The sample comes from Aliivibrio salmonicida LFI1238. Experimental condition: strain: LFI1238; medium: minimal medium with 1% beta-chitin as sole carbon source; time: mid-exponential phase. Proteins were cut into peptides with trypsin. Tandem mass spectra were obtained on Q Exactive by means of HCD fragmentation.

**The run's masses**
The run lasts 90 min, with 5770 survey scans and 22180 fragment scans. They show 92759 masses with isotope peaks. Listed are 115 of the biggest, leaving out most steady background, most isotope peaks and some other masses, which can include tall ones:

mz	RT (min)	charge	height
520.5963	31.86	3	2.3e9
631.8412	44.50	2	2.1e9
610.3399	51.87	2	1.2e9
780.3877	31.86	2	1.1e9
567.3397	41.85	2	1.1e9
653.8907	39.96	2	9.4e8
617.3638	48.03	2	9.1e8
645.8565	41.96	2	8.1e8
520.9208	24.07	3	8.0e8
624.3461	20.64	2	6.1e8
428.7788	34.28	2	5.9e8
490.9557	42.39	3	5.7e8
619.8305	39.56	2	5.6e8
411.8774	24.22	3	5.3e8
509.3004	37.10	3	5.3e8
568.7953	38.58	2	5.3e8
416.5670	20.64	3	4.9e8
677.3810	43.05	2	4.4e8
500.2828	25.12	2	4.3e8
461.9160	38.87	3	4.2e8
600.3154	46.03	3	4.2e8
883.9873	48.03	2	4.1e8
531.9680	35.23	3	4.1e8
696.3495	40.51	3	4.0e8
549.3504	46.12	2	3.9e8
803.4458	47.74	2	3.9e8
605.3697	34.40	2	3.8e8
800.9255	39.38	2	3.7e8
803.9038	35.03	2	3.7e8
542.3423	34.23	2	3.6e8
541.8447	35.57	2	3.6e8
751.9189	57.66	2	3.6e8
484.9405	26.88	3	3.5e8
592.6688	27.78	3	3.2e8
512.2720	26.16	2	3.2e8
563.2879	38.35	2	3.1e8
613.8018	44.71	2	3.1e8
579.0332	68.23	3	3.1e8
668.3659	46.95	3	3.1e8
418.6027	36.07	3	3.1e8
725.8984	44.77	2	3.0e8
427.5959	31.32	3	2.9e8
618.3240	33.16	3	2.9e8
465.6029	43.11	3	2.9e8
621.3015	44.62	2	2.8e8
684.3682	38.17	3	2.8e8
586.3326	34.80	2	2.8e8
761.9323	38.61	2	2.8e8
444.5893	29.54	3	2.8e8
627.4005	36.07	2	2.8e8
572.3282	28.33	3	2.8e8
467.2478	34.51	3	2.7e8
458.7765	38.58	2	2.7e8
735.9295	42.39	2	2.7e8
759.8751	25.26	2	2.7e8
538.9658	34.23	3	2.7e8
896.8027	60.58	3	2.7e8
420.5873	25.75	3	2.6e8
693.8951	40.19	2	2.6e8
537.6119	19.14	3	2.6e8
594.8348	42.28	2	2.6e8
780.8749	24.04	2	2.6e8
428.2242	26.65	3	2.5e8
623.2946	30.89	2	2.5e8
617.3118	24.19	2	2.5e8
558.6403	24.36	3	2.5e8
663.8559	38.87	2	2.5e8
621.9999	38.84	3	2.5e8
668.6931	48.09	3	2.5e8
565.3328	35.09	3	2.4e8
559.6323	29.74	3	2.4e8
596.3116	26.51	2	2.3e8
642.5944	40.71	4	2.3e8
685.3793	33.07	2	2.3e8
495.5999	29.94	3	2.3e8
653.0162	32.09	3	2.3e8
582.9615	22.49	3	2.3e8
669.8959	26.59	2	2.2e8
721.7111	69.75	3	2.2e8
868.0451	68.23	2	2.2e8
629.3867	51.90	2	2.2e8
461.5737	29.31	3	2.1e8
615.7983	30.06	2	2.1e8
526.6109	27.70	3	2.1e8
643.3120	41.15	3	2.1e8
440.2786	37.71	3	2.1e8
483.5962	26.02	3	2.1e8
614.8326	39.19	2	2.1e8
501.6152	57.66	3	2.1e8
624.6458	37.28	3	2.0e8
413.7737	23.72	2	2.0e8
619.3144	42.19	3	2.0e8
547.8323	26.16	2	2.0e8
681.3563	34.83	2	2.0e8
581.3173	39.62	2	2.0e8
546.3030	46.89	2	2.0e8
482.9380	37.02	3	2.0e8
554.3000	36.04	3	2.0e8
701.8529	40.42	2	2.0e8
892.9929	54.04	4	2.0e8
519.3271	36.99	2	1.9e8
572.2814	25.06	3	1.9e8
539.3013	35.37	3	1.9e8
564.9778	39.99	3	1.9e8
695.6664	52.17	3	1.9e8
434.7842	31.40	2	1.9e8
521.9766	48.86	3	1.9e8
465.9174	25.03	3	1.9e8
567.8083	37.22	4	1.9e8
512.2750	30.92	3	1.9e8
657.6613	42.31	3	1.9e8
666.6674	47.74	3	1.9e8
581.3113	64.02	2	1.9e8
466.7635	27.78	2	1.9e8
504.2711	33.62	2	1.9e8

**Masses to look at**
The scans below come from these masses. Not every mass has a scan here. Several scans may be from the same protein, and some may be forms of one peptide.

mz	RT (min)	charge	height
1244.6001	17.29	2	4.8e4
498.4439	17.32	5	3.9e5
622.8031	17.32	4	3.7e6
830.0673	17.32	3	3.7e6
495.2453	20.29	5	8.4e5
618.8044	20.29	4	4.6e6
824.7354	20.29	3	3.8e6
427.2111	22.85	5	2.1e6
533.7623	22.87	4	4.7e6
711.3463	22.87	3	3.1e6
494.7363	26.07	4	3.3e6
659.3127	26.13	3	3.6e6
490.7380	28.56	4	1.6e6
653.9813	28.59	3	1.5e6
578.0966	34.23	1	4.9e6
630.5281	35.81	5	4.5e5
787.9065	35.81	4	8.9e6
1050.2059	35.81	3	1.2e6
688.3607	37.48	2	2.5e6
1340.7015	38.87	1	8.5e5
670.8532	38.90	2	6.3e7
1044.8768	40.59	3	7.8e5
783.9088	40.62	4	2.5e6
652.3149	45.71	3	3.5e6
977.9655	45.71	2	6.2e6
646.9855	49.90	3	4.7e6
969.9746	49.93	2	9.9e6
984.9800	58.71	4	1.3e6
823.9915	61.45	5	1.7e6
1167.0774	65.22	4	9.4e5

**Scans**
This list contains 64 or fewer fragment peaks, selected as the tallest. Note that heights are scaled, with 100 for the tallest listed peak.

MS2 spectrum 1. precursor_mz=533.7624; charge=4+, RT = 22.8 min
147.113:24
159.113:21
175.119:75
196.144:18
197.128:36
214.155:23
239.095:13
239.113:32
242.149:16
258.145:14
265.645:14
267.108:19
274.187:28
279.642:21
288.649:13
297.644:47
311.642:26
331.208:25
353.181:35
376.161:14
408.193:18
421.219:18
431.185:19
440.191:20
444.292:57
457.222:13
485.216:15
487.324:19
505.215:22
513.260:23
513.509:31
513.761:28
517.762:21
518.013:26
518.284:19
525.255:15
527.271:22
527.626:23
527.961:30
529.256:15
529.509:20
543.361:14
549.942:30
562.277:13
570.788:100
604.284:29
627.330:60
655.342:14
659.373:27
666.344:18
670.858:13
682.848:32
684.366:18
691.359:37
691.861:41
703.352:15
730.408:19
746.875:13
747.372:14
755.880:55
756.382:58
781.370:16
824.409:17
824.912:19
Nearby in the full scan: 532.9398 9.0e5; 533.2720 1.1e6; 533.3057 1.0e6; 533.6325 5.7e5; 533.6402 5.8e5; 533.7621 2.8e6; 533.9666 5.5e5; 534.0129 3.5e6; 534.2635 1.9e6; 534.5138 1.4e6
Peak identities: 175.12 y1, 527.27 y8²⁺, 570.79 y9²⁺, 627.33 y10²⁺, 691.36 y11²⁺, 755.88 y12²⁺, 824.41 y13²⁺, 549.94 y13³⁺, 239.11 b2, 485.22 b4, 311.64 b5²⁺, 376.16 b6²⁺, 440.19 b7²⁺, 518.28 y4-NH3, 655.34 y5-NH3, 562.28 y9-NH3²⁺, 682.85 y11-NH3²⁺, 746.88 y12-H2O²⁺, 747.37 y12-NH3²⁺, 421.22 b4-CH4SO, 431.19 b7-H2O²⁺, 457.22 a4, 517.76 parent-CH4SO⁴⁺, 529.26 parent-H2O⁴⁺, 529.51 parent-NH3⁴⁺, 518.01 parent-CH4SO⁴⁺ iso1, 691.86 y11²⁺ iso1, 756.38 y12²⁺ iso1, 824.91 y13²⁺ iso1
Proposed peptide: HTM[Oxidation]VHEQISSFFHGFRR, probability 0.99
From: Citrate synthase (gltA, B6EHU9)
Probably co-isolated: THHEVVLDYLNEK/3 at m/z 532.94, with 147.11 y1, 505.22 b4, 604.28 b5, 666.34 y5, 703.35 b6, 781.37 y6

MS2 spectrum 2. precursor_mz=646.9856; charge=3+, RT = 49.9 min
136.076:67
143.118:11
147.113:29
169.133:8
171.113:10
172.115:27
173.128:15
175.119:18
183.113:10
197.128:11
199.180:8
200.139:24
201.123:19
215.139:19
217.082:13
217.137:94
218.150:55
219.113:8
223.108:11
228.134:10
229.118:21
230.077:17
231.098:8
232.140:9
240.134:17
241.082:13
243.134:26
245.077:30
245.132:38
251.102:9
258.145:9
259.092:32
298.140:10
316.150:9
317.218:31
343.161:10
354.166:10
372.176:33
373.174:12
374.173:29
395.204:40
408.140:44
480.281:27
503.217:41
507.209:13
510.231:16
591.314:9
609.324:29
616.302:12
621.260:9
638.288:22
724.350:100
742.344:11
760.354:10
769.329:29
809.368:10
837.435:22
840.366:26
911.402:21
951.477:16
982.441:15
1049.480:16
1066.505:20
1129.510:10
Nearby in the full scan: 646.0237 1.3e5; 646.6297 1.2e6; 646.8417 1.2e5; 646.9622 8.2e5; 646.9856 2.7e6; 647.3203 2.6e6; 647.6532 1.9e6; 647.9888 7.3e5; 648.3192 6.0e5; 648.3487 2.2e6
Peak identities: 147.11 y1, 218.15 y2, 317.22 y3, 480.28 y4, 609.32 y5, 724.35 y6, 837.44 y7, 951.48 y8, 1066.51 y9, 245.13 b2, 374.17 b3, 503.22 b4, 616.30 b5, 760.35 b7, 200.14 y2-H2O, 201.12 y2-NH3, 591.31 y5-H2O, 354.17 y6-NH3²⁺, 1049.48 y9-NH3, 742.34 b7-H2O, 217.14 a2, 143.12 int(IG-CO), 171.11 int(IG), 215.14 int(LE-CO), 217.08 int(DE-CO), 228.13 int(NI), 229.12 int(LD), 230.08 int(DN), 231.10 int(EE-CO), 240.13 int(IGS-H2O), 241.08 int(EE-H2O), 243.13 int(LE), 245.08 int(DE), 258.15 int(IGS), 259.09 int(EE), 298.14 int(SLD-H2O), 316.15 int(SLD), 343.16 int(LDN), 372.18 int(LEE), 373.17 int(GSLD), 408.14 int(DEY), 507.21 int(DEYV), 136.08 immonium Y
Proposed peptide: MLEEIGSLDNIDEYVAK, probability 0.99
From: Citrate synthase (gltA, B6EHU9)

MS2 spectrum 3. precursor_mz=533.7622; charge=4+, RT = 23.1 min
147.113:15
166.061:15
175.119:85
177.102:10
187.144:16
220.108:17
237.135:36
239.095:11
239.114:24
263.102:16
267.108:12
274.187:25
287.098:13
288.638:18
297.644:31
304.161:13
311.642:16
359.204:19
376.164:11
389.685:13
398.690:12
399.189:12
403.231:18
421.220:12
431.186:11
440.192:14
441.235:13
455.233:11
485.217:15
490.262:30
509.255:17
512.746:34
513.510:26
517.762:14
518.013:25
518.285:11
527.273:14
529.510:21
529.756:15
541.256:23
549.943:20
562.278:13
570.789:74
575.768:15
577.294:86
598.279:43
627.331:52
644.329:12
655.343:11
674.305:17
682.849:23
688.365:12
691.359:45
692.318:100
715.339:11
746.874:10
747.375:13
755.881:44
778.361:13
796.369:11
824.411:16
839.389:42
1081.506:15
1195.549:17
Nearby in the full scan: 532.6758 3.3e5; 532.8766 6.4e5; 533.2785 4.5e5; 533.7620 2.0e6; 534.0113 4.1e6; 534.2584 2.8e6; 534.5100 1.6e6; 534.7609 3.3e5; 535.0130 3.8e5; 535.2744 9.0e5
The same precursor as scan 1 and at about the same time. Shared peaks include that scan's y1, y8²⁺, y9²⁺, y10²⁺, y11²⁺, y12²⁺, y13²⁺ and y13³⁺.
Peak identities: 175.12 y1, 527.27 y8²⁺, 570.79 y9²⁺, 627.33 y10²⁺, 691.36 y11²⁺, 755.88 y12²⁺, 824.41 y13²⁺, 549.94 y13³⁺, 239.11 b2, 485.22 b4, 311.64 b5²⁺, 376.16 b6²⁺, 440.19 b7²⁺, 518.29 y4-NH3, 655.34 y5-NH3, 562.28 y9-NH3²⁺, 682.85 y11-NH3²⁺, 746.87 y12-H2O²⁺, 421.22 b4-CH4SO, 431.19 b7-H2O²⁺, 517.76 parent-CH4SO⁴⁺, 529.51 parent-NH3⁴⁺, 518.01 parent-CH4SO⁴⁺ iso1, 529.76 parent-NH3⁴⁺ iso1, 747.38 y12-H2O²⁺ iso1
Proposed peptide: HTM[Oxidation]VHEQISSFFHGFRR, probability 0.99
From: Citrate synthase (gltA, B6EHU9)

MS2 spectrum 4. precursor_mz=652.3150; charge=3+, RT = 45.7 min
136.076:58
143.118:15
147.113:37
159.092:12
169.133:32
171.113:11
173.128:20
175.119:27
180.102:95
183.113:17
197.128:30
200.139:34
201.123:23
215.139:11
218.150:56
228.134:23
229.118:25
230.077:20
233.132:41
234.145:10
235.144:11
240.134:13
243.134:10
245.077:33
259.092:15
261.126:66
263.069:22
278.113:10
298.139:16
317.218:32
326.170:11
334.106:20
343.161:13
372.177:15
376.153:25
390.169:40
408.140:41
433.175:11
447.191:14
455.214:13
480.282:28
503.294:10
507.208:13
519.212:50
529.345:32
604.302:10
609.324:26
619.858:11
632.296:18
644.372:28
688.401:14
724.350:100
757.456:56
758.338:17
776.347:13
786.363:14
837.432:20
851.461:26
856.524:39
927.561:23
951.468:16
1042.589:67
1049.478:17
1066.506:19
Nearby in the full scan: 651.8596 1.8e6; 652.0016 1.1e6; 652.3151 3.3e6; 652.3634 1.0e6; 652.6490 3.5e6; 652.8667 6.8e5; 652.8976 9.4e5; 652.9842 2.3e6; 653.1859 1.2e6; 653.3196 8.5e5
Compared with scan 2, this peptide measures about 15.99 Da heavier. The peaks in common include that scan's y2, y3, y4, y5, y6, y7, y8 and y9. Shifted by that mass: that scan's b2 to 261.13, b3 to 390.17, b4 to 519.21, b5 to 632.30, b7 to 776.35.
Peak identities: 147.11 y1, 218.15 y2, 317.22 y3, 480.28 y4, 609.32 y5, 724.35 y6, 837.43 y7, 951.47 y8, 1066.51 y9, 261.13 b2, 390.17 b3, 519.21 b4, 632.30 b5, 776.35 b7, 200.14 y2-H2O, 201.12 y2-NH3, 1049.48 y9-NH3, 197.13 b2-CH4SO, 326.17 b3-CH4SO, 455.21 b4-CH4SO, 758.34 b7-H2O, 233.13 a2, 604.30 a5, 343.16 int(LDN), 372.18 int(LEE), 408.14 int(DEY), 507.21 int(DEYV), 136.08 immonium Y
Proposed peptide: M[Oxidation]LEEIGSLDNIDEYVAK, probability 0.99
From: Citrate synthase (gltA, B6EHU9)
Probably co-isolated: IM[Oxidation]DAVIDQLLR/2 at m/z 651.86, with 175.12 y1, 376.15 b3, 447.19 b4, 529.35 y4, 644.37 y5, 757.46 y6, 856.52 y7, 927.56 y8, 1042.59 y9

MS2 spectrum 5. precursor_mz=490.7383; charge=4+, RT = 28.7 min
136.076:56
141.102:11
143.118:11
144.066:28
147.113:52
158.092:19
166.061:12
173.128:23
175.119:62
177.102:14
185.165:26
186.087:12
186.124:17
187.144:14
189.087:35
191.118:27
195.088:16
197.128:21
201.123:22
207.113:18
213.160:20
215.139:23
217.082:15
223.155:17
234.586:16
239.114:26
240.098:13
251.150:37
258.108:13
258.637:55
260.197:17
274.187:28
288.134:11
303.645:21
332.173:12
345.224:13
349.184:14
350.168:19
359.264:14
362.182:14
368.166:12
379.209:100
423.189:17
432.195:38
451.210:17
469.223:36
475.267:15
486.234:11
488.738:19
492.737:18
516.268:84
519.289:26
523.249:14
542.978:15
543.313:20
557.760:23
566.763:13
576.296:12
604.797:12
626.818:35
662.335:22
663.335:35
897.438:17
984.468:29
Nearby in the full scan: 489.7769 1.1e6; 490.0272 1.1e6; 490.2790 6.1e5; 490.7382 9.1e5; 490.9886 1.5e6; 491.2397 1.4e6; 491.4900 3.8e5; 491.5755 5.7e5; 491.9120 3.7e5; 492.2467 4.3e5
Peak identities: 175.12 y1, 379.21 y3, 516.27 y4, 258.64 y4²⁺, 663.34 y5, 332.17 y5²⁺, 897.44 y7, 984.47 y8, 492.74 y8²⁺, 239.11 b2, 469.22 b4, 303.65 b5²⁺, 368.17 b6²⁺, 432.20 b7²⁺, 488.74 b8²⁺, 158.09 y1-NH3, 362.18 y3-NH3, 604.80 y10-NH3²⁺, 451.21 b4-H2O, 423.19 b7-H2O²⁺, 523.25 b9-H2O²⁺, 566.76 b10-H2O²⁺, 486.23 parent-H2O⁴⁺, 173.13 int(IS-CO), 195.09 int(HG), 201.12 int(IS), 240.10 int(EQ-H2O), 258.11 int(EQ)
Proposed peptide: HTMVHEQISSFFHGFR, probability 0.99
From: Citrate synthase (gltA, B6EHU9)

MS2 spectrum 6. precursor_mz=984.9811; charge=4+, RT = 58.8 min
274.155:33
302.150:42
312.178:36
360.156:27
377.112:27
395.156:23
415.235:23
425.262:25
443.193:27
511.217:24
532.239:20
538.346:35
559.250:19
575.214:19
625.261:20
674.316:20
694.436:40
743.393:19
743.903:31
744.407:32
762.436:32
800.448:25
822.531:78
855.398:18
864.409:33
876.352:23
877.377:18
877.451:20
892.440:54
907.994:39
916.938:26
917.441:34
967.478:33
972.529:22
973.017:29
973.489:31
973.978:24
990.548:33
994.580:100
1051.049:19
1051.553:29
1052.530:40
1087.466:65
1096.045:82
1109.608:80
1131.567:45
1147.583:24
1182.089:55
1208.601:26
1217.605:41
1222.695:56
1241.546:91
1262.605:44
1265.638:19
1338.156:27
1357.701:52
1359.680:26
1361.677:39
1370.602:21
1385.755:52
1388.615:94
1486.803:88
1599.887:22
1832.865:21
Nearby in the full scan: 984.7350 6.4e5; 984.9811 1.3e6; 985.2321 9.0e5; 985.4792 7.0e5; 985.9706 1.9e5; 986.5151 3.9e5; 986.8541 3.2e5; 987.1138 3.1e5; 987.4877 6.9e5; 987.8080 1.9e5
Peak identities: 312.18 y2, 425.26 y3, 538.35 y4, 694.44 y6, 822.53 y7, 994.58 y9, 1109.61 y10, 1222.70 y11, 1385.76 y12, 1486.80 y13, 743.90 y13²⁺, 1599.89 y14, 800.45 y14²⁺, 907.99 y16²⁺, 1052.53 y18²⁺, 1096.05 y19²⁺, 1131.57 y20²⁺, 1182.09 y21²⁺, 1217.61 y22²⁺, 1087.47 b10, 1241.55 b12, 1388.62 b13, 1208.60 y22-H2O²⁺, 1265.64 y23-NH3²⁺, 559.25 b6-H2O, 1370.60 b13-H2O, 302.15 int(PGF), 360.16 int(FDP), 377.11 int(SC[Carbamidomethyl]E), 415.24 int(PGFL), 511.22 int(FTFD), 744.41 y13²⁺ iso1
Proposed peptide: LGAN[Deamidated]GYFTFDPGFLATASC[Carbamidomethyl]ESQITYIDGDKGVLLHR with an M+2 precursor, probability 0.90
From: Citrate synthase (gltA, B6EHU9)

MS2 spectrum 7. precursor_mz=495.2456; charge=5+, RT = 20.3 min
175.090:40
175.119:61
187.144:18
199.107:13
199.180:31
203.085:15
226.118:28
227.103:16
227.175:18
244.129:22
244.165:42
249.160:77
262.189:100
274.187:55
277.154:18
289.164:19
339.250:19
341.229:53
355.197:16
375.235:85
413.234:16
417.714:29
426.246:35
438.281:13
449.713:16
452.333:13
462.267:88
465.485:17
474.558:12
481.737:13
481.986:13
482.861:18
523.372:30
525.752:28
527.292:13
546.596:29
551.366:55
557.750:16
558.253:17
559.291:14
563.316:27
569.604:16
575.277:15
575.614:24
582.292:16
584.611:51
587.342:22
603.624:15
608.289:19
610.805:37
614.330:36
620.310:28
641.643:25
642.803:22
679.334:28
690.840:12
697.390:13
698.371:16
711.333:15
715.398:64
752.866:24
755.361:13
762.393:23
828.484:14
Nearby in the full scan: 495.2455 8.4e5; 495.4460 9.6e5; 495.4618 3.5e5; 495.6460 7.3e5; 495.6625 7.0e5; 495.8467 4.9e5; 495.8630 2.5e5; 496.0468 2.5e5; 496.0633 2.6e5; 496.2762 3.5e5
Peak identities: 175.12 y1, 274.19 y2, 375.24 y3, 462.27 y4, 563.32 y5, 203.09 b2, 559.29 b5, 690.84 b12²⁺, 755.36 b13²⁺, 546.60 b14³⁺, 584.61 b15³⁺, 608.29 b16³⁺, 175.09 a2
Proposed peptide: AMDKIFTLHADHEQNASTSTVR, probability 0.99
From: Citrate synthase (gltA, B6EHU9)

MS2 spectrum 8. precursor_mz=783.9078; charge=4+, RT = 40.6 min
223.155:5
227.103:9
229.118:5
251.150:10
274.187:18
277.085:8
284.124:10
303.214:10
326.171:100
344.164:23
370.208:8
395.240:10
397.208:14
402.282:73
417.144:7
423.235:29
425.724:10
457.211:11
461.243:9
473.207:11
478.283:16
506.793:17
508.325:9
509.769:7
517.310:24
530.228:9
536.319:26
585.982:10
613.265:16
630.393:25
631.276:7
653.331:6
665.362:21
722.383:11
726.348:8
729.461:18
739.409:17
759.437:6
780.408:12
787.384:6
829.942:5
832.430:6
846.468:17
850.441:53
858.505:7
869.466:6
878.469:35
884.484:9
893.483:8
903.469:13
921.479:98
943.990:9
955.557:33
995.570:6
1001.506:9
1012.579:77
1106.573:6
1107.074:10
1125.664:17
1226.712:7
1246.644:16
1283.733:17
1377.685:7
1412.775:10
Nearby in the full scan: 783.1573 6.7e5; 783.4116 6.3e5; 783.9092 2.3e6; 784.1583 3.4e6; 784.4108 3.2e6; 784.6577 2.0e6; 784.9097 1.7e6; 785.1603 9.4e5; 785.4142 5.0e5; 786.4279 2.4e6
Peak identities: 303.21 y2, 402.28 y3, 517.31 y4, 630.39 y5, 729.46 y6, 858.51 y7, 955.56 y8, 478.28 y8²⁺, 1012.58 y9, 506.79 y9²⁺, 1125.66 y10, 1226.71 y11, 1283.73 y12, 1412.78 y13, 780.41 y14²⁺, 829.94 y15²⁺, 878.47 y16²⁺, 585.98 y16³⁺, 943.99 y17²⁺, 1001.51 y18²⁺, 1106.57 y20²⁺, 423.24 b4, 536.32 b5, 665.36 b6, 722.38 b7, 850.44 b8, 425.72 b8²⁺, 921.48 b9, 461.24 b9²⁺, 509.77 b10²⁺, 1246.64 b12, 1377.69 b13, 846.47 y16-CH4SO²⁺, 869.47 y16-H2O²⁺, 832.43 b8-H2O, 903.47 b9-H2O, 395.24 a4, 508.33 a5, 893.48 a9, 223.16 int(LH-CO), 227.10 int(PE), 229.12 int(ID), 251.15 int(LH), 277.09 int(M[Oxidation]E), 284.12 int(GPE), 326.17 int(PID), 344.16 int(PVM[Oxidation]), 397.21 int(APID), 457.21 int(PIDM), 473.21 int(PVM[Oxidation]E), 530.23 int(PVM[Oxidation]EG), 631.28 int(PVM[Oxidation]EGT), 653.33 int(PIDMPV), 1107.07 y20²⁺ iso1
Proposed peptide: ATLHIEGQAPIDMPVM[Oxidation]EGTIGPEVIDVRK, probability 0.99
From: Citrate synthase (gltA, B6EHU9)

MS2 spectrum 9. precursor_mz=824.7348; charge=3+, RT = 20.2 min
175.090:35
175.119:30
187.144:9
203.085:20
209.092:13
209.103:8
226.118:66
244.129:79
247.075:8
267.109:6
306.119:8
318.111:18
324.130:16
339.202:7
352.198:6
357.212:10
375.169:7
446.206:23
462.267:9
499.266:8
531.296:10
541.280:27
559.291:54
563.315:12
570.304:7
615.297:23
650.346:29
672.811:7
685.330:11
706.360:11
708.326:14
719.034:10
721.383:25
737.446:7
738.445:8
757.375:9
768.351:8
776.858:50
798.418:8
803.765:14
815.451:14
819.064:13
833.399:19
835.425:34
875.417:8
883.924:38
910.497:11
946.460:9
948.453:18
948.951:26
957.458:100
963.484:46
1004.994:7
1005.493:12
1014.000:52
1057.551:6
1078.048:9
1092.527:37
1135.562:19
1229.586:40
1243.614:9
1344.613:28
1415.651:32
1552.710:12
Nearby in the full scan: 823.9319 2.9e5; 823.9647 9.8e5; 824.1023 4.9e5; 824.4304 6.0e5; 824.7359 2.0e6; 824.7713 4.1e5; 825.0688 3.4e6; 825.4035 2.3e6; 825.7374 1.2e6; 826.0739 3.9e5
Same neutral mass as scan 7, in a different charge state and at about the same time. The peaks in common include that scan's b2, b5, y1, y4 and y5.
Peak identities: 175.12 y1, 462.27 y4, 563.32 y5, 650.35 y6, 721.38 y7, 835.43 y8, 963.48 y9, 1092.53 y10, 1229.59 y11, 615.30 y11²⁺, 1344.61 y12, 672.81 y12²⁺, 1415.65 y13, 708.33 y13²⁺, 1552.71 y14, 776.86 y14²⁺, 833.40 y15²⁺, 883.92 y16²⁺, 957.46 y17²⁺, 1014.00 y18²⁺, 1078.05 y19²⁺, 719.03 y19³⁺, 1135.56 y20²⁺, 757.38 y20³⁺, 203.09 b2, 318.11 b3, 446.21 b4, 559.29 b5, 706.36 b6, 1057.55 b9, 1243.61 b11, 946.46 y9-NH3, 768.35 y14-NH3²⁺, 875.42 y16-NH3²⁺, 948.45 y17-H2O²⁺, 948.95 y17-NH3²⁺, 1004.99 y18-H2O²⁺, 1005.49 y18-NH3²⁺, 541.28 b5-H2O, 175.09 a2, 531.30 a5, 819.06 parent-NH3³⁺, 209.10 int(HA), 244.13 int(DK), 247.08 int(MD), 267.11 int(HE), 324.13 int(HAD), 352.20 int(TLH), 357.21 int(DKI), 375.17 int(MDK), 499.27 int(FTLH)
Proposed peptide: AMDKIFTLHADHEQNASTSTVR, probability 0.99
From: Citrate synthase (gltA, B6EHU9)

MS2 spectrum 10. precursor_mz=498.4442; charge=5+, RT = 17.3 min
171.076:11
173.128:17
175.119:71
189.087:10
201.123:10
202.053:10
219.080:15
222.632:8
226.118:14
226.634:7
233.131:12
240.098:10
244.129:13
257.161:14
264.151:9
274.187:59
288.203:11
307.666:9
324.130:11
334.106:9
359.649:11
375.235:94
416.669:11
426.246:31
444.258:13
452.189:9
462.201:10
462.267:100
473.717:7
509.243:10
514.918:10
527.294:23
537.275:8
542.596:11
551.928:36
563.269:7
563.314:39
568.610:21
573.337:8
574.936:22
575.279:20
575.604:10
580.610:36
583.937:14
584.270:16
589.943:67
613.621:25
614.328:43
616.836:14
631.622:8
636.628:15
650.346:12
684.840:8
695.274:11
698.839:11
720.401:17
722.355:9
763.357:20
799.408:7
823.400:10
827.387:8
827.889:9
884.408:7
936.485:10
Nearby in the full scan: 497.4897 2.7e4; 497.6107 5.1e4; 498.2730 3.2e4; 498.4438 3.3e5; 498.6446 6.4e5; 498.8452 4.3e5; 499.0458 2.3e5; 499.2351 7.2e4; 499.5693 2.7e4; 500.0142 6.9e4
Compared with scan 7, this peptide measures about 15.99 Da heavier. Recurring here: that scan's y1, y2, y3, y4 and y5. Shifted by that mass, divided by the ion's charge: that scan's b2 to 219.08, b12²⁺ to 698.84, b13²⁺ to 763.36, b14³⁺ to 551.93, b15³⁺ to 589.94.
Peak identities: 175.12 y1, 274.19 y2, 375.24 y3, 462.27 y4, 563.31 y5, 650.35 y6, 219.08 b2, 334.11 b3, 462.20 b4, 722.36 b6, 823.40 b7, 936.49 b8, 537.28 b9²⁺, 698.84 b12²⁺, 763.36 b13²⁺, 509.24 b13³⁺, 827.39 b14²⁺, 551.93 b14³⁺, 884.41 b15²⁺, 589.94 b15³⁺, 613.62 b16³⁺, 257.16 y2-NH3, 444.26 y4-H2O, 222.63 y4-H2O²⁺, 171.08 int(ST-H2O), 173.13 int(TV-CO), 189.09 int(ST), 201.12 int(TV), 244.13 int(DK), 324.13 int(HAD), 827.89 b14²⁺ iso1
Proposed peptide: AM[Oxidation]DKIFTLHADHEQNASTSTVR, probability 0.99
From: Citrate synthase (gltA, B6EHU9)

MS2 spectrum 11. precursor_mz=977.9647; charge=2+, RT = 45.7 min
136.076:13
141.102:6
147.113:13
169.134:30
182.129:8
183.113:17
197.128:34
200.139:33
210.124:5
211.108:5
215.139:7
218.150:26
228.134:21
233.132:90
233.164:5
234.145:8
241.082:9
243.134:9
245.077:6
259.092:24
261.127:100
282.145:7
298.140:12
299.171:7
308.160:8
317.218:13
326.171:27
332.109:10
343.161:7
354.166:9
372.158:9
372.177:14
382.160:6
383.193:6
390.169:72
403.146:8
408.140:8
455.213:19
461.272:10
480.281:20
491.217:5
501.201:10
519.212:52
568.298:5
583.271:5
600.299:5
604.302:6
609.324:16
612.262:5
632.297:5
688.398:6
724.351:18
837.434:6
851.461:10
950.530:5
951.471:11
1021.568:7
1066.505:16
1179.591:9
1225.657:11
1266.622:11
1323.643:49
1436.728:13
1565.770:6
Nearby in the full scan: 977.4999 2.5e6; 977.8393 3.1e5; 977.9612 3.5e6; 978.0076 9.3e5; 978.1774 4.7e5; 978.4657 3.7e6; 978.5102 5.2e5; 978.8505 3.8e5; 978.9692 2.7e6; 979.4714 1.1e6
Same neutral mass as scan 4, at another charge and at about the same time. Recurring here: scan 4's y2, y3, y4, y5, y6, y7, y8 and y9.
Peak identities: 147.11 y1, 218.15 y2, 317.22 y3, 480.28 y4, 609.32 y5, 724.35 y6, 837.43 y7, 951.47 y8, 1066.51 y9, 1179.59 y10, 1266.62 y11, 1323.64 y12, 1436.73 y13, 1565.77 y14, 261.13 b2, 390.17 b3, 519.21 b4, 632.30 b5, 200.14 y2-H2O, 197.13 b2-CH4SO, 326.17 b3-CH4SO, 372.16 b3-H2O, 455.21 b4-CH4SO, 501.20 b4-H2O, 568.30 b5-CH4SO, 233.13 a2, 491.22 a4, 604.30 a5, 215.14 int(LE-CO), 228.13 int(NI), 241.08 int(EE-H2O), 243.13 int(LE), 245.08 int(DE), 259.09 int(EE), 343.16 int(LDN), 354.17 int(LEE-H2O), 372.18 int(LEE), 408.14 int(DEY), 136.08 immonium Y
Proposed peptide: M[Oxidation]LEEIGSLDNIDEYVAK, probability 0.90
From: Citrate synthase (gltA, B6EHU9)

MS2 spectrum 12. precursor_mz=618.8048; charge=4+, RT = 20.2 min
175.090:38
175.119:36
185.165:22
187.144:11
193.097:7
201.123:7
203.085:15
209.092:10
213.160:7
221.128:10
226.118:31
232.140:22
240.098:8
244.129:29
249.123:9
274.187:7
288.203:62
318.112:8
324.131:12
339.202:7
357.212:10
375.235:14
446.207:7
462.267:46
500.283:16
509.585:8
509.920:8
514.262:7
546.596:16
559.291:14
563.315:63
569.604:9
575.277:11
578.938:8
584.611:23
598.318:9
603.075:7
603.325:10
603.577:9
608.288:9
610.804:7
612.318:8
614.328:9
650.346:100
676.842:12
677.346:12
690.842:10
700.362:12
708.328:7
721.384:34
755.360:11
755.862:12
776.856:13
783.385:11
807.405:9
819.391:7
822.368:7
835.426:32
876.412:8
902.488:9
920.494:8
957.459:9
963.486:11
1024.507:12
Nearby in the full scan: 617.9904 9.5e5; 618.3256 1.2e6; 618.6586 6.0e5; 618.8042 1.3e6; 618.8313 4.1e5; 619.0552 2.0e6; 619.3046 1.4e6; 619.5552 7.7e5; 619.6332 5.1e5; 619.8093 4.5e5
Same neutral mass as scan 7, in a different charge state and at about the same time. Recurring here: that scan's b14³⁺, b15³⁺, b16³⁺, y1, y2, y3, y4 and y5.
Peak identities: 175.12 y1, 274.19 y2, 375.24 y3, 462.27 y4, 563.32 y5, 650.35 y6, 721.38 y7, 835.43 y8, 963.49 y9, 708.33 y13²⁺, 776.86 y14²⁺, 957.46 y17²⁺, 203.09 b2, 318.11 b3, 446.21 b4, 559.29 b5, 807.41 b7, 920.49 b8, 690.84 b12²⁺, 755.36 b13²⁺, 819.39 b14²⁺, 546.60 b14³⁺, 876.41 b15²⁺, 584.61 b15³⁺, 608.29 b16³⁺, 902.49 b8-H2O, 175.09 a2, 201.12 int(TV), 221.13 int(FT-CO), 244.13 int(DK), 249.12 int(FT), 324.13 int(HAD), 357.21 int(DKI), 755.86 b13²⁺ iso1
Proposed peptide: AMDKIFTLHADHEQNASTSTVR, probability 0.99
From: Citrate synthase (gltA, B6EHU9)

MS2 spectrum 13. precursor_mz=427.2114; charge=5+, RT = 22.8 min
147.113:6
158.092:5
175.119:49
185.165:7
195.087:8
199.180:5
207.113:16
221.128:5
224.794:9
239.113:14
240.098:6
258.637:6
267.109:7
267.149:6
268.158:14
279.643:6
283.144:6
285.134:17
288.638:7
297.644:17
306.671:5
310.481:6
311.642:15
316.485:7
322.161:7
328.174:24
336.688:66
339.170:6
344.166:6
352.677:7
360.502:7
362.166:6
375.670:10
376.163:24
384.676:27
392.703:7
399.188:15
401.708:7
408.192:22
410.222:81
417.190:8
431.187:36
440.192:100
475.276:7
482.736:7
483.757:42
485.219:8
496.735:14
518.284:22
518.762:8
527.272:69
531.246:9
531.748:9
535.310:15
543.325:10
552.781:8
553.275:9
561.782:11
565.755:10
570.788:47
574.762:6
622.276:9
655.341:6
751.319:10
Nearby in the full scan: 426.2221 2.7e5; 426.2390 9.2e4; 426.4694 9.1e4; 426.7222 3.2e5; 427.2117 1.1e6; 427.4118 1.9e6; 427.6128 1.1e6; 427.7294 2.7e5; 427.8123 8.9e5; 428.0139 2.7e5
The same neutral mass as scan 1, at another charge and at about the same time. Shared peaks include scan 1's b2, b4, b5²⁺, b6²⁺, b7²⁺, y1, y8²⁺ and y9²⁺.
Peak identities: 175.12 y1, 535.31 y4, 268.16 y4²⁺, 336.69 y5²⁺, 224.79 y5³⁺, 410.22 y6²⁺, 483.76 y7²⁺, 527.27 y8²⁺, 570.79 y9²⁺, 239.11 b2, 485.22 b4, 622.28 b5, 311.64 b5²⁺, 751.32 b6, 376.16 b6²⁺, 440.19 b7²⁺, 496.74 b8²⁺, 360.50 b9³⁺, 158.09 y1-NH3, 518.28 y4-NH3, 655.34 y5-NH3, 328.17 y5-NH3²⁺, 401.71 y6-NH3²⁺, 518.76 y8-NH3²⁺, 561.78 y9-H2O²⁺, 431.19 b7-H2O²⁺, 531.25 b9-H2O²⁺, 574.76 b10-H2O²⁺, 195.09 int(HG), 267.11 int(HE), 285.13 int(FH), 531.75 b9-H2O²⁺ iso1
Proposed peptide: HTM[Oxidation]VHEQISSFFHGFRR, probability 0.99
From: Citrate synthase (gltA, B6EHU9)

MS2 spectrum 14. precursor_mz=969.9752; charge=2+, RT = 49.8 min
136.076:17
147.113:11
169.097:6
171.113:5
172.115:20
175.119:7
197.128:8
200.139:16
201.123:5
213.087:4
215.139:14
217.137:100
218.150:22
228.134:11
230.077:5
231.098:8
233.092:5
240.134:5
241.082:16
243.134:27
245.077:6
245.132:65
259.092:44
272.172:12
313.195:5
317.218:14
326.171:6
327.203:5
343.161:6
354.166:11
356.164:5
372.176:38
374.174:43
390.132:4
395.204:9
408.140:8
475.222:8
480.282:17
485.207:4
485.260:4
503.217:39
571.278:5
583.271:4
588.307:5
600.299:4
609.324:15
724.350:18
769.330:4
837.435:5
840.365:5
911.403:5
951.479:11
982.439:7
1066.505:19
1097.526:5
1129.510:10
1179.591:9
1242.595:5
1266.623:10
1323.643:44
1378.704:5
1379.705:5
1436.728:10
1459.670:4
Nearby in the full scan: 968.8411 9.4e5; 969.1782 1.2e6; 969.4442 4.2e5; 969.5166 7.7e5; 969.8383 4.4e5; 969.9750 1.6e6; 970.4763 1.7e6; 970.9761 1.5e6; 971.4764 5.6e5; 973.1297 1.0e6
Same neutral mass as scan 2, at another charge and at about the same time. The peaks in common include scan 2's y2, y3, y4, y5, y6, y7, y8 and y9.
Peak identities: 147.11 y1, 218.15 y2, 317.22 y3, 480.28 y4, 609.32 y5, 724.35 y6, 837.44 y7, 951.48 y8, 1066.51 y9, 1179.59 y10, 1266.62 y11, 1323.64 y12, 1436.73 y13, 245.13 b2, 374.17 b3, 503.22 b4, 1459.67 b13, 200.14 y2-H2O, 201.12 y2-NH3, 356.16 b3-H2O, 485.21 b4-H2O, 217.14 a2, 475.22 a4, 171.11 int(IG), 215.14 int(LE-CO), 228.13 int(NI), 230.08 int(DN), 231.10 int(EE-CO), 241.08 int(EE-H2O), 243.13 int(LE), 245.08 int(DE), 259.09 int(EE), 343.16 int(LDN), 354.17 int(LEE-H2O), 372.18 int(LEE), 390.13 int(DEY-H2O), 408.14 int(DEY), 485.26 int(LEEI), 136.08 immonium Y
Proposed peptide: MLEEIGSLDNIDEYVAK, probability 0.99
From: Citrate synthase (gltA, B6EHU9)

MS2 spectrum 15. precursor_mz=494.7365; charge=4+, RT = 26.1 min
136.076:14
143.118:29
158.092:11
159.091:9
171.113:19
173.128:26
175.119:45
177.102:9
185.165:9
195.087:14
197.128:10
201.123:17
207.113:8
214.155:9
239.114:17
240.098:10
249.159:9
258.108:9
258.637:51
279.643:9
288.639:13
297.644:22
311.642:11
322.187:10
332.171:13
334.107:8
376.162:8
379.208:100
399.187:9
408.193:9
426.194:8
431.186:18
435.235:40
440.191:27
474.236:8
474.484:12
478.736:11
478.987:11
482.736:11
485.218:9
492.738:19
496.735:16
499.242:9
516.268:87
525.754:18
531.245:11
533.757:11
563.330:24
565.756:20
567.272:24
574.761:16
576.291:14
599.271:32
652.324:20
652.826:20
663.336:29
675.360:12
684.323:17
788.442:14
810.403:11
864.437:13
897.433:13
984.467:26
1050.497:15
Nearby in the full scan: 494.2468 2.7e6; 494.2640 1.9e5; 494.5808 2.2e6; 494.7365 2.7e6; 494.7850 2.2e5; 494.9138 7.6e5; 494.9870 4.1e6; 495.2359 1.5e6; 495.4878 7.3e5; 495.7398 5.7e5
Against scan 5, this peptide measures about 15.99 Da heavier. Shared peaks include that scan's y3, y4, y4²⁺, y5, y5²⁺, y7, y8 and y8²⁺. Shifted by that mass, divided by the ion's charge: that scan's b4 to 485.22, b5²⁺ to 311.64, b6²⁺ to 376.16, b7²⁺ to 440.19, b8²⁺ to 496.74.
Peak identities: 175.12 y1, 322.19 y2, 379.21 y3, 516.27 y4, 258.64 y4²⁺, 663.34 y5, 332.17 y5²⁺, 810.40 y6, 897.43 y7, 984.47 y8, 492.74 y8²⁺, 239.11 b2, 485.22 b4, 311.64 b5²⁺, 376.16 b6²⁺, 440.19 b7²⁺, 496.74 b8²⁺, 158.09 y1-NH3, 499.24 y4-NH3, 431.19 b7-H2O²⁺, 531.25 b9-H2O²⁺, 574.76 b10-H2O²⁺, 478.74 parent-CH4SO⁴⁺, 173.13 int(IS-CO), 195.09 int(HG), 201.12 int(IS), 240.10 int(EQ-H2O), 258.11 int(EQ), 478.99 parent-CH4SO⁴⁺ iso1
Proposed peptide: HTM[Oxidation]VHEQISSFFHGFR, probability 0.99
From: Citrate synthase (gltA, B6EHU9)
Probably co-isolated: LGIM[Oxidation]GEWDKPYR/3 at m/z 494.25, with 171.11 b2, 435.24 y3, 563.33 y4, 864.44 y6, 1050.50 y8

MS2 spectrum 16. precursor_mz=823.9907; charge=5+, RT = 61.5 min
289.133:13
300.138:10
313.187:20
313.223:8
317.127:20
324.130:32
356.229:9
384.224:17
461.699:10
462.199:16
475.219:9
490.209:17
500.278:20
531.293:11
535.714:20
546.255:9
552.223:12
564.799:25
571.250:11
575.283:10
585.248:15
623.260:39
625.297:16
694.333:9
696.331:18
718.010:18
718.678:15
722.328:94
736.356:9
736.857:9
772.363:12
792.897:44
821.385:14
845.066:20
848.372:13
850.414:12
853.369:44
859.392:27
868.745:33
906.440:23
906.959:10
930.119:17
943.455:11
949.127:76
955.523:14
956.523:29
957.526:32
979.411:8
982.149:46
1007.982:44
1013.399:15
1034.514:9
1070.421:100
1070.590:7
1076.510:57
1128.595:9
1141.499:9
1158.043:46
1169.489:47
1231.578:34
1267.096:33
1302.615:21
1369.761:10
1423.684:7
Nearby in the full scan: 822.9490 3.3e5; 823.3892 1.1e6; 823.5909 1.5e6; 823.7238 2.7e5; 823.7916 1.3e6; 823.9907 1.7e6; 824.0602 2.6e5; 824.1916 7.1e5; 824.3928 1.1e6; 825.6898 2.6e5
Peak identities: 500.28 y8²⁺, 1128.60 y9, 564.80 y9²⁺, 736.36 y12²⁺, 792.90 y13²⁺, 850.41 y14²⁺, 906.96 y15²⁺, 1007.98 y17²⁺, 1076.51 y18²⁺, 718.01 y18³⁺, 1158.04 y19²⁺, 772.36 y19³⁺, 1231.58 y20²⁺, 821.39 y20³⁺, 1267.10 y21²⁺, 845.07 y21³⁺, 1302.62 y22²⁺, 868.75 y22³⁺, 906.44 y23³⁺, 930.12 y24³⁺, 949.13 y25³⁺, 982.15 y26³⁺, 324.13 b3, 552.22 b5, 623.26 b6, 722.33 b7, 853.37 b8, 1013.40 b9, 1070.42 b10, 535.71 b10²⁺, 1169.49 b11, 585.25 b11²⁺, 694.33 a7, 1141.50 a11, 300.14 int(PMA), 313.19 int(GVVG), 317.13 int(C[Carbamidomethyl]GV), 736.86 y12²⁺ iso1
Proposed peptide: DAHPMAVMC[Carbamidomethyl]GVVGALAAFYHDSLDINNDEHREIAAFR with an M+3 precursor, probability 0.99
From: Citrate synthase (gltA, B6EHU9)

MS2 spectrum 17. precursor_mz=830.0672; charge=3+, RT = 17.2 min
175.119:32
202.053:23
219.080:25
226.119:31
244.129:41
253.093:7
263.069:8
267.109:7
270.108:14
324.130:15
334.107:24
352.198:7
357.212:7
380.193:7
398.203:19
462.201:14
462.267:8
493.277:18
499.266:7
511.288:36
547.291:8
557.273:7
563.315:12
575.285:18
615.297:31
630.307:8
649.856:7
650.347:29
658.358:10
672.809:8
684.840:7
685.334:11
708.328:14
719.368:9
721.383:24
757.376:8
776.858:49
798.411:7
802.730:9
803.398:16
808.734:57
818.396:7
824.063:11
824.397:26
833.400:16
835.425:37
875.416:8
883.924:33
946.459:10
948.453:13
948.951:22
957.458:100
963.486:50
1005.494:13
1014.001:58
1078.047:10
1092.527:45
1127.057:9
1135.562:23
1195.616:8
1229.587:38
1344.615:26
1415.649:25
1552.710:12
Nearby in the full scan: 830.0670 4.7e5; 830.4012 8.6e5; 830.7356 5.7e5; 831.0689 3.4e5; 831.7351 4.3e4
The same neutral mass as scan 10, at another charge and at about the same time. The peaks in common include that scan's b2, b3, b4, y1, y4, y5 and y6.
Peak identities: 175.12 y1, 462.27 y4, 563.32 y5, 650.35 y6, 721.38 y7, 835.43 y8, 963.49 y9, 1092.53 y10, 1229.59 y11, 615.30 y11²⁺, 1344.62 y12, 672.81 y12²⁺, 1415.65 y13, 708.33 y13²⁺, 1552.71 y14, 776.86 y14²⁺, 833.40 y15²⁺, 883.92 y16²⁺, 957.46 y17²⁺, 1014.00 y18²⁺, 1078.05 y19²⁺, 1135.56 y20²⁺, 757.38 y20³⁺, 219.08 b2, 334.11 b3, 462.20 b4, 575.29 b5, 630.31 b11²⁺, 818.40 y8-NH3, 946.46 y9-NH3, 948.45 y17-H2O²⁺, 948.95 y17-NH3²⁺, 1005.49 y18-NH3²⁺, 1127.06 y20-NH3²⁺, 270.11 b3-CH4SO, 398.20 b4-CH4SO, 511.29 b5-CH4SO, 557.27 b5-H2O, 658.36 b6-CH4SO, 1195.62 b11-CH4SO, 547.29 a5, 808.73 parent-CH4SO³⁺, 824.06 parent-H2O³⁺, 824.40 parent-NH3³⁺, 244.13 int(DK), 253.09 int(DH), 263.07 int(M[Oxidation]D), 267.11 int(HE), 324.13 int(HAD), 352.20 int(TLH), 357.21 int(DKI), 499.27 int(FTLH)
Proposed peptide: AM[Oxidation]DKIFTLHADHEQNASTSTVR, probability 0.99
From: Citrate synthase (gltA, B6EHU9)

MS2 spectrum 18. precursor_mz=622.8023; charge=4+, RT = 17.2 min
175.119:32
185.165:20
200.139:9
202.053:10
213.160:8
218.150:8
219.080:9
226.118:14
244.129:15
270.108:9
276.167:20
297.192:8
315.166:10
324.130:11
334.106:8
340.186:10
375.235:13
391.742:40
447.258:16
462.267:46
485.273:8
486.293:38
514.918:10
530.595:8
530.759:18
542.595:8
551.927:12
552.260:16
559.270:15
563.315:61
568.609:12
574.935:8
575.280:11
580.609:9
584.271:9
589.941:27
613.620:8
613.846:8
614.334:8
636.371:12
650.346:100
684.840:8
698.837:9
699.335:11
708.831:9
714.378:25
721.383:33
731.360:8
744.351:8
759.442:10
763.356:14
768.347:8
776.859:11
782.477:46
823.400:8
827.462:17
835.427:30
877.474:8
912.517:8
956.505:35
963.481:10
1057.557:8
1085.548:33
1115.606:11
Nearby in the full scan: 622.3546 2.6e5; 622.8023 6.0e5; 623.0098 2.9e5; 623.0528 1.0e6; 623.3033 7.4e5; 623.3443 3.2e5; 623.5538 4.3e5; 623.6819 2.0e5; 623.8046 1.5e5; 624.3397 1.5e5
Same neutral mass as scan 17, in a different charge state and at about the same time. The peaks in common include that scan's y1, y4, y5, y6, y7, y8, y9 and y14²⁺.
Peak identities: 175.12 y1, 375.24 y3, 462.27 y4, 563.32 y5, 650.35 y6, 721.38 y7, 835.43 y8, 963.48 y9, 776.86 y14²⁺, 219.08 b2, 334.11 b3, 575.28 b5, 823.40 b7, 698.84 b12²⁺, 763.36 b13²⁺, 551.93 b14³⁺, 589.94 b15³⁺, 613.62 b16³⁺, 768.35 y14-NH3²⁺, 270.11 b3-CH4SO, 244.13 int(DK), 324.13 int(HAD), 552.26 b14³⁺ iso1, 699.34 b12²⁺ iso1
Proposed peptide: AM[Oxidation]DKIFTLHADHEQNASTSTVR, probability 0.99
From: Citrate synthase (gltA, B6EHU9)

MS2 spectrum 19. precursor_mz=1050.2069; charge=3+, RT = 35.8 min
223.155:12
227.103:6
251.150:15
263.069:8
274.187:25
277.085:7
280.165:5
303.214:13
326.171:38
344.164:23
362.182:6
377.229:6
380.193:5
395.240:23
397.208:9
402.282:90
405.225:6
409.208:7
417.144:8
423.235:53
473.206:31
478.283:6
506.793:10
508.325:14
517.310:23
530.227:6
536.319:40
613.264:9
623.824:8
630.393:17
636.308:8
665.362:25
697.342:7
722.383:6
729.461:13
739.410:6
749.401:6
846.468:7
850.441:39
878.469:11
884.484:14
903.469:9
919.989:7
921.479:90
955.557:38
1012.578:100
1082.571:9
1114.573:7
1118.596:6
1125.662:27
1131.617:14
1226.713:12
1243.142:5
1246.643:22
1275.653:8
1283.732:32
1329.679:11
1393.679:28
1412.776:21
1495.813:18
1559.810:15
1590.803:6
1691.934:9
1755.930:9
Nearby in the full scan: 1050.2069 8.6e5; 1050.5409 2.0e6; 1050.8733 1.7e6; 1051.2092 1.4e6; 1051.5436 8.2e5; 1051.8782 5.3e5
Against scan 8, this peptide measures about 16.00 Da heavier. Shared peaks include that scan's y8²⁺, y9, y9²⁺, y10, y11, y12, y13 and y16²⁺. Shifted by that mass, divided by the ion's charge: scan 8's b13 to 1393.68, y20²⁺ to 1114.57.
Peak identities: 303.21 y2, 402.28 y3, 517.31 y4, 630.39 y5, 729.46 y6, 955.56 y8, 478.28 y8²⁺, 1012.58 y9, 506.79 y9²⁺, 1125.66 y10, 1226.71 y11, 1283.73 y12, 1412.78 y13, 1559.81 y14, 1755.93 y16, 878.47 y16²⁺, 1114.57 y20²⁺, 423.24 b4, 536.32 b5, 665.36 b6, 722.38 b7, 850.44 b8, 921.48 b9, 1131.62 b11, 1246.64 b12, 623.82 b12²⁺, 1393.68 b13, 697.34 b13²⁺, 1495.81 y14-CH4SO, 1691.93 y16-CH4SO, 846.47 y16-CH4SO²⁺, 1082.57 y20-CH4SO²⁺, 405.23 b4-H2O, 903.47 b9-H2O, 1329.68 b13-CH4SO, 395.24 a4, 508.33 a5, 223.16 int(LH-CO), 227.10 int(PE), 251.15 int(LH), 263.07 int(DM[Oxidation]), 277.09 int(M[Oxidation]E), 326.17 int(PID), 344.16 int(M[Oxidation]PV), 362.18 int(HIE-H2O), 380.19 int(HIE), 397.21 int(APID), 473.21 int(PIDM[Oxidation]), 530.23 int(PVM[Oxidation]EG)
Proposed peptide: ATLHIEGQAPIDM[Oxidation]PVM[Oxidation]EGTIGPEVIDVRK, probability 0.99
From: Citrate synthase (gltA, B6EHU9)

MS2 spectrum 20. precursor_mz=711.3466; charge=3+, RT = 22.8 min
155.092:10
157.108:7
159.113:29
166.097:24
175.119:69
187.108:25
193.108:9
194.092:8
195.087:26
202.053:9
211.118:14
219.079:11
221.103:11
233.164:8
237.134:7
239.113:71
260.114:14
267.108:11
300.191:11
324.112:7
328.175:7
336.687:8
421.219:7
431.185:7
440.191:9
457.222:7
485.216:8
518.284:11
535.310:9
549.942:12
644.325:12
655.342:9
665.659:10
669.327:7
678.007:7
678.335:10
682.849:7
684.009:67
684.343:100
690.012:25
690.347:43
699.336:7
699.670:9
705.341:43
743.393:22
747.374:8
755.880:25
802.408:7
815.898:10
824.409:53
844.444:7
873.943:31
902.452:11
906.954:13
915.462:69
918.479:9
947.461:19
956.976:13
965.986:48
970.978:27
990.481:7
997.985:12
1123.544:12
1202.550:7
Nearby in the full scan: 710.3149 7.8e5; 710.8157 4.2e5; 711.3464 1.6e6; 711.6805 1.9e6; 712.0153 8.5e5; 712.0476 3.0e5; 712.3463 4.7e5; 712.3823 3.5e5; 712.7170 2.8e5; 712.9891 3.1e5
The same neutral mass as scan 3, in a different charge state and at about the same time. Recurring here: that scan's b2, b4, b7²⁺, y1, y12²⁺ and y13²⁺.
Peak identities: 175.12 y1, 535.31 y4, 336.69 y5²⁺, 755.88 y12²⁺, 824.41 y13²⁺, 873.94 y14²⁺, 947.46 y15²⁺, 997.99 y16²⁺, 665.66 y16³⁺, 239.11 b2, 485.22 b4, 440.19 b7²⁺, 157.11 y1-H2O, 518.28 y4-NH3, 655.34 y5-NH3, 328.18 y5-NH3²⁺, 802.41 y6-NH3, 1123.54 y9-NH3, 682.85 y11-NH3²⁺, 815.90 y13-NH3²⁺, 915.46 y15-CH4SO²⁺, 965.99 y16-CH4SO²⁺, 221.10 b2-H2O, 421.22 b4-CH4SO, 431.19 b7-H2O²⁺, 211.12 a2, 457.22 a4, 690.01 parent-CH4SO³⁺, 705.34 parent-H2O³⁺, 690.35 parent-CH4SO³⁺ iso1
Proposed peptide: HTM[Oxidation]VHEQISSFFHGFRR, probability 0.99
From: Citrate synthase (gltA, B6EHU9)

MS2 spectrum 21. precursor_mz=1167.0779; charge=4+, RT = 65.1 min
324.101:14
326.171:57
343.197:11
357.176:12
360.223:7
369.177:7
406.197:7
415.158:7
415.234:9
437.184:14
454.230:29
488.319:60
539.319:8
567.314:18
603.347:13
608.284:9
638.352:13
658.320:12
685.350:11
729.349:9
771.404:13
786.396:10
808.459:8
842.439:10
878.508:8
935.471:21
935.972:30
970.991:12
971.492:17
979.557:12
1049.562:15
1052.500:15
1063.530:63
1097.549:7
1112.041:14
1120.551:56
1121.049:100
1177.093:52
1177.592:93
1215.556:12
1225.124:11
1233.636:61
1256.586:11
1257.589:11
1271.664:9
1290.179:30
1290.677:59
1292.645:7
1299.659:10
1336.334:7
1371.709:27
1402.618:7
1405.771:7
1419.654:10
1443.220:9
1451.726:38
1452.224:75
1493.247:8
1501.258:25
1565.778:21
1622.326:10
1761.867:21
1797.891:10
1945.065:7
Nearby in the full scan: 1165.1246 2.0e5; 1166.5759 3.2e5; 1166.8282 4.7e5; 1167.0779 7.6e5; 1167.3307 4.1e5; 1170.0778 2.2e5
Peak identities: 488.32 y4, 603.35 y5, 878.51 y7, 979.56 y8, 1271.66 y10, 935.47 y15²⁺, 970.99 y16²⁺, 1063.53 y18²⁺, 1120.55 y19²⁺, 1177.09 y20²⁺, 1233.64 y21²⁺, 1290.18 y22²⁺, 1371.71 y23²⁺, 1451.73 y24²⁺, 1501.26 y25²⁺, 1565.78 y26²⁺, 1622.33 y27²⁺, 415.23 b4, 658.32 b6, 771.40 b7, 842.44 b8, 1256.59 b12, 1419.65 b13, 1112.04 y19-NH3²⁺, 1225.12 y21-NH3²⁺, 1443.22 y24-NH3²⁺, 1402.62 b13-NH3, 324.10 int(C[Carbamidomethyl]Y), 326.17 int(PID), 357.18 int(IDQ), 406.20 int(YLE), 415.16 int(NNAD), 437.18 int(C[Carbamidomethyl]YI), 454.23 int(PIDQ), 567.31 int(PIDQL), 638.35 int(PIDQLA), 935.97 y15²⁺ iso1, 971.49 y16²⁺ iso1, 1121.05 y19²⁺ iso1, 1177.59 y20²⁺ iso1, 1257.59 b12 iso1, 1290.68 y22²⁺ iso1, 1452.22 y24²⁺ iso1
Proposed peptide: GFPIDQLANNADYLEVC[Carbamidomethyl]YILLNGQAPSREEYETFKDIVTR with an M+3 precursor, probability 0.95
From: Citrate synthase (gltA, B6EHU9)

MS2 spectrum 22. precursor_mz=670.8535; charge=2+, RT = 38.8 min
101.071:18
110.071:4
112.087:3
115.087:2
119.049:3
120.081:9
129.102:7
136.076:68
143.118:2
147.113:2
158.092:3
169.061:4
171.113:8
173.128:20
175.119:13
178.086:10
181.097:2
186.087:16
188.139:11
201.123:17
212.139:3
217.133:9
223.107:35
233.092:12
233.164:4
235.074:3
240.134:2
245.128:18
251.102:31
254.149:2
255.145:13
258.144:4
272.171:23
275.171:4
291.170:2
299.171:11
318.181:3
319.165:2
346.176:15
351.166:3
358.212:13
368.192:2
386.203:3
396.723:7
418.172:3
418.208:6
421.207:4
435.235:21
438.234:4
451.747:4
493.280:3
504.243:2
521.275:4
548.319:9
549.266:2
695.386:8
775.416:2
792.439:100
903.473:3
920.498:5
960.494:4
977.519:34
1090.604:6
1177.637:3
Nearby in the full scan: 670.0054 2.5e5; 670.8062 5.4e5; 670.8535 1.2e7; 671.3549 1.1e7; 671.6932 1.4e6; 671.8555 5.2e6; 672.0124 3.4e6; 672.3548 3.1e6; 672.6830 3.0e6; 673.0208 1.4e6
Peak identities: 175.12 y1, 272.17 y2, 435.24 y3, 548.32 y4, 695.39 y5, 792.44 y6, 396.72 y6²⁺, 920.50 y7, 977.52 y8, 1090.60 y9, 1177.64 y10, 251.10 b2, 421.21 b4, 549.27 b5, 158.09 y1-NH3, 255.15 y2-NH3, 418.21 y3-NH3, 775.42 y6-NH3, 903.47 y7-NH3, 960.49 y8-NH3, 233.09 b2-H2O, 346.18 b3-H2O, 223.11 a2, 521.28 a5, 143.12 int(IG-CO), 171.11 int(IG), 173.13 int(SI-CO), 186.09 int(GQ), 201.12 int(SI), 217.13 int(PF-CO), 240.13 int(SIG-H2O), 245.13 int(PF), 258.14 int(SIG), 299.17 int(IGQ), 358.21 int(PFI), 386.20 int(SIGQ), 101.07 immonium Q, 112.09 immonium R-NH3, 120.08 immonium F, 136.08 immonium Y
Proposed peptide: YSIGQPFIYPR, probability 0.99
From: Citrate synthase (gltA, B6EHU9)

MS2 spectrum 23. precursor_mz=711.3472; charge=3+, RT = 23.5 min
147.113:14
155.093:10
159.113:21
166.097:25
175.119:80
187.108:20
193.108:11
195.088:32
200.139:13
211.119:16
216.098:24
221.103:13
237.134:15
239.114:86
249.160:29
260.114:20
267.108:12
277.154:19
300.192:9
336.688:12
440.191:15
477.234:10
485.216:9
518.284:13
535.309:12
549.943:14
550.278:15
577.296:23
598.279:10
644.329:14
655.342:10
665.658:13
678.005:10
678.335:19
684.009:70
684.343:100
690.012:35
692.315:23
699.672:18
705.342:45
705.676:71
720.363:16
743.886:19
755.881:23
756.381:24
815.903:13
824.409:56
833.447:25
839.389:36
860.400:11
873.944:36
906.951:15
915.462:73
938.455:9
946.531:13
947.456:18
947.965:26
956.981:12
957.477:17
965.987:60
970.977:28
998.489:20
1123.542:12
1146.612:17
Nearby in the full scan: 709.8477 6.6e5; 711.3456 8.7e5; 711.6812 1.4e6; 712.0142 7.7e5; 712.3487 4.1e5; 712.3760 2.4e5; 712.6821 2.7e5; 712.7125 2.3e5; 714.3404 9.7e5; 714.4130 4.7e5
The same neutral mass as scan 3, in a different charge state and at about the same time. The peaks in common include that scan's b2, b4, b7²⁺, y1, y12²⁺ and y13²⁺.
Peak identities: 175.12 y1, 535.31 y4, 336.69 y5²⁺, 755.88 y12²⁺, 824.41 y13²⁺, 873.94 y14²⁺, 947.46 y15²⁺, 665.66 y16³⁺, 239.11 b2, 485.22 b4, 440.19 b7²⁺, 518.28 y4-NH3, 655.34 y5-NH3, 1123.54 y9-NH3, 815.90 y13-NH3²⁺, 915.46 y15-CH4SO²⁺, 938.46 y15-H2O²⁺, 221.10 b2-H2O, 211.12 a2, 690.01 parent-CH4SO³⁺, 705.34 parent-H2O³⁺, 705.68 parent-NH3³⁺, 756.38 y12²⁺ iso1, 947.97 y15²⁺ iso1
Proposed peptide: HTM[Oxidation]VHEQISSFFHGFRR, probability 0.99
From: Citrate synthase (gltA, B6EHU9)

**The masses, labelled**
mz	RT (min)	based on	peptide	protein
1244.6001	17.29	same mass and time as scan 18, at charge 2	AM[Oxidation]DKIFTLHADHEQNASTSTVR	gltA
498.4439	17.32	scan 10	AM[Oxidation]DKIFTLHADHEQNASTSTVR	gltA
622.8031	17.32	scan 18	AM[Oxidation]DKIFTLHADHEQNASTSTVR	gltA
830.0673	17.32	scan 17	AM[Oxidation]DKIFTLHADHEQNASTSTVR	gltA
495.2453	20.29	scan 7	AMDKIFTLHADHEQNASTSTVR	gltA
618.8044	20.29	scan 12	AMDKIFTLHADHEQNASTSTVR	gltA
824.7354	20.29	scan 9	AMDKIFTLHADHEQNASTSTVR	gltA
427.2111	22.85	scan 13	HTM[Oxidation]VHEQISSFFHGFRR	gltA
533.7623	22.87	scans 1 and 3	HTM[Oxidation]VHEQISSFFHGFRR	gltA
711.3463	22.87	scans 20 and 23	HTM[Oxidation]VHEQISSFFHGFRR	gltA
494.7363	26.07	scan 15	HTM[Oxidation]VHEQISSFFHGFR	gltA
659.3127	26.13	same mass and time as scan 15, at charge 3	HTM[Oxidation]VHEQISSFFHGFR	gltA
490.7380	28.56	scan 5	HTMVHEQISSFFHGFR	gltA
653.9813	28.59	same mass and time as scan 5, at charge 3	HTMVHEQISSFFHGFR	gltA
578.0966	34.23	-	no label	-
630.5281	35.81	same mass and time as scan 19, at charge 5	ATLHIEGQAPIDM[Oxidation]PVM[Oxidation]EGTIGPEVIDVRK	gltA
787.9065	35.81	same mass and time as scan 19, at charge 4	ATLHIEGQAPIDM[Oxidation]PVM[Oxidation]EGTIGPEVIDVRK	gltA
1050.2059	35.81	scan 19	ATLHIEGQAPIDM[Oxidation]PVM[Oxidation]EGTIGPEVIDVRK	gltA
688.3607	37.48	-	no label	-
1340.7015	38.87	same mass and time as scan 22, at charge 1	YSIGQPFIYPR	gltA
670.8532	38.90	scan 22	YSIGQPFIYPR	gltA
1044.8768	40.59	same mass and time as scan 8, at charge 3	ATLHIEGQAPIDMPVM[Oxidation]EGTIGPEVIDVRK	gltA
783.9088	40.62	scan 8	ATLHIEGQAPIDMPVM[Oxidation]EGTIGPEVIDVRK	gltA
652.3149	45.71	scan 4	M[Oxidation]LEEIGSLDNIDEYVAK	gltA
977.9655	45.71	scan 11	M[Oxidation]LEEIGSLDNIDEYVAK	gltA
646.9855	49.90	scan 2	MLEEIGSLDNIDEYVAK	gltA
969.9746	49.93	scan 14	MLEEIGSLDNIDEYVAK	gltA
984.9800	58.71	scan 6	LGAN[Deamidated]GYFTFDPGFLATASC[Carbamidomethyl]ESQITYIDGDKGVLLHR with an M+2 precursor	gltA
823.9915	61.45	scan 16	DAHPMAVMC[Carbamidomethyl]GVVGALAAFYHDSLDINNDEHREIAAFR with an M+3 precursor	gltA
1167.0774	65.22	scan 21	GFPIDQLANNADYLEVC[Carbamidomethyl]YILLNGQAPSREEYETFKDIVTR with an M+3 precursor	gltA

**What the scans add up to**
- Scans 1, 2, 3, 4, 5, 6, 7, 8, 9, 10, 11, 12, 13, 14, 15, 16, 17, 18, 19, 20, 21, 22 and 23: 9 peptides of Citrate synthase (gltA, B6EHU9). These scans cover residues 6-164, 179-189, 219-240 and 275-291 of its 429 residues.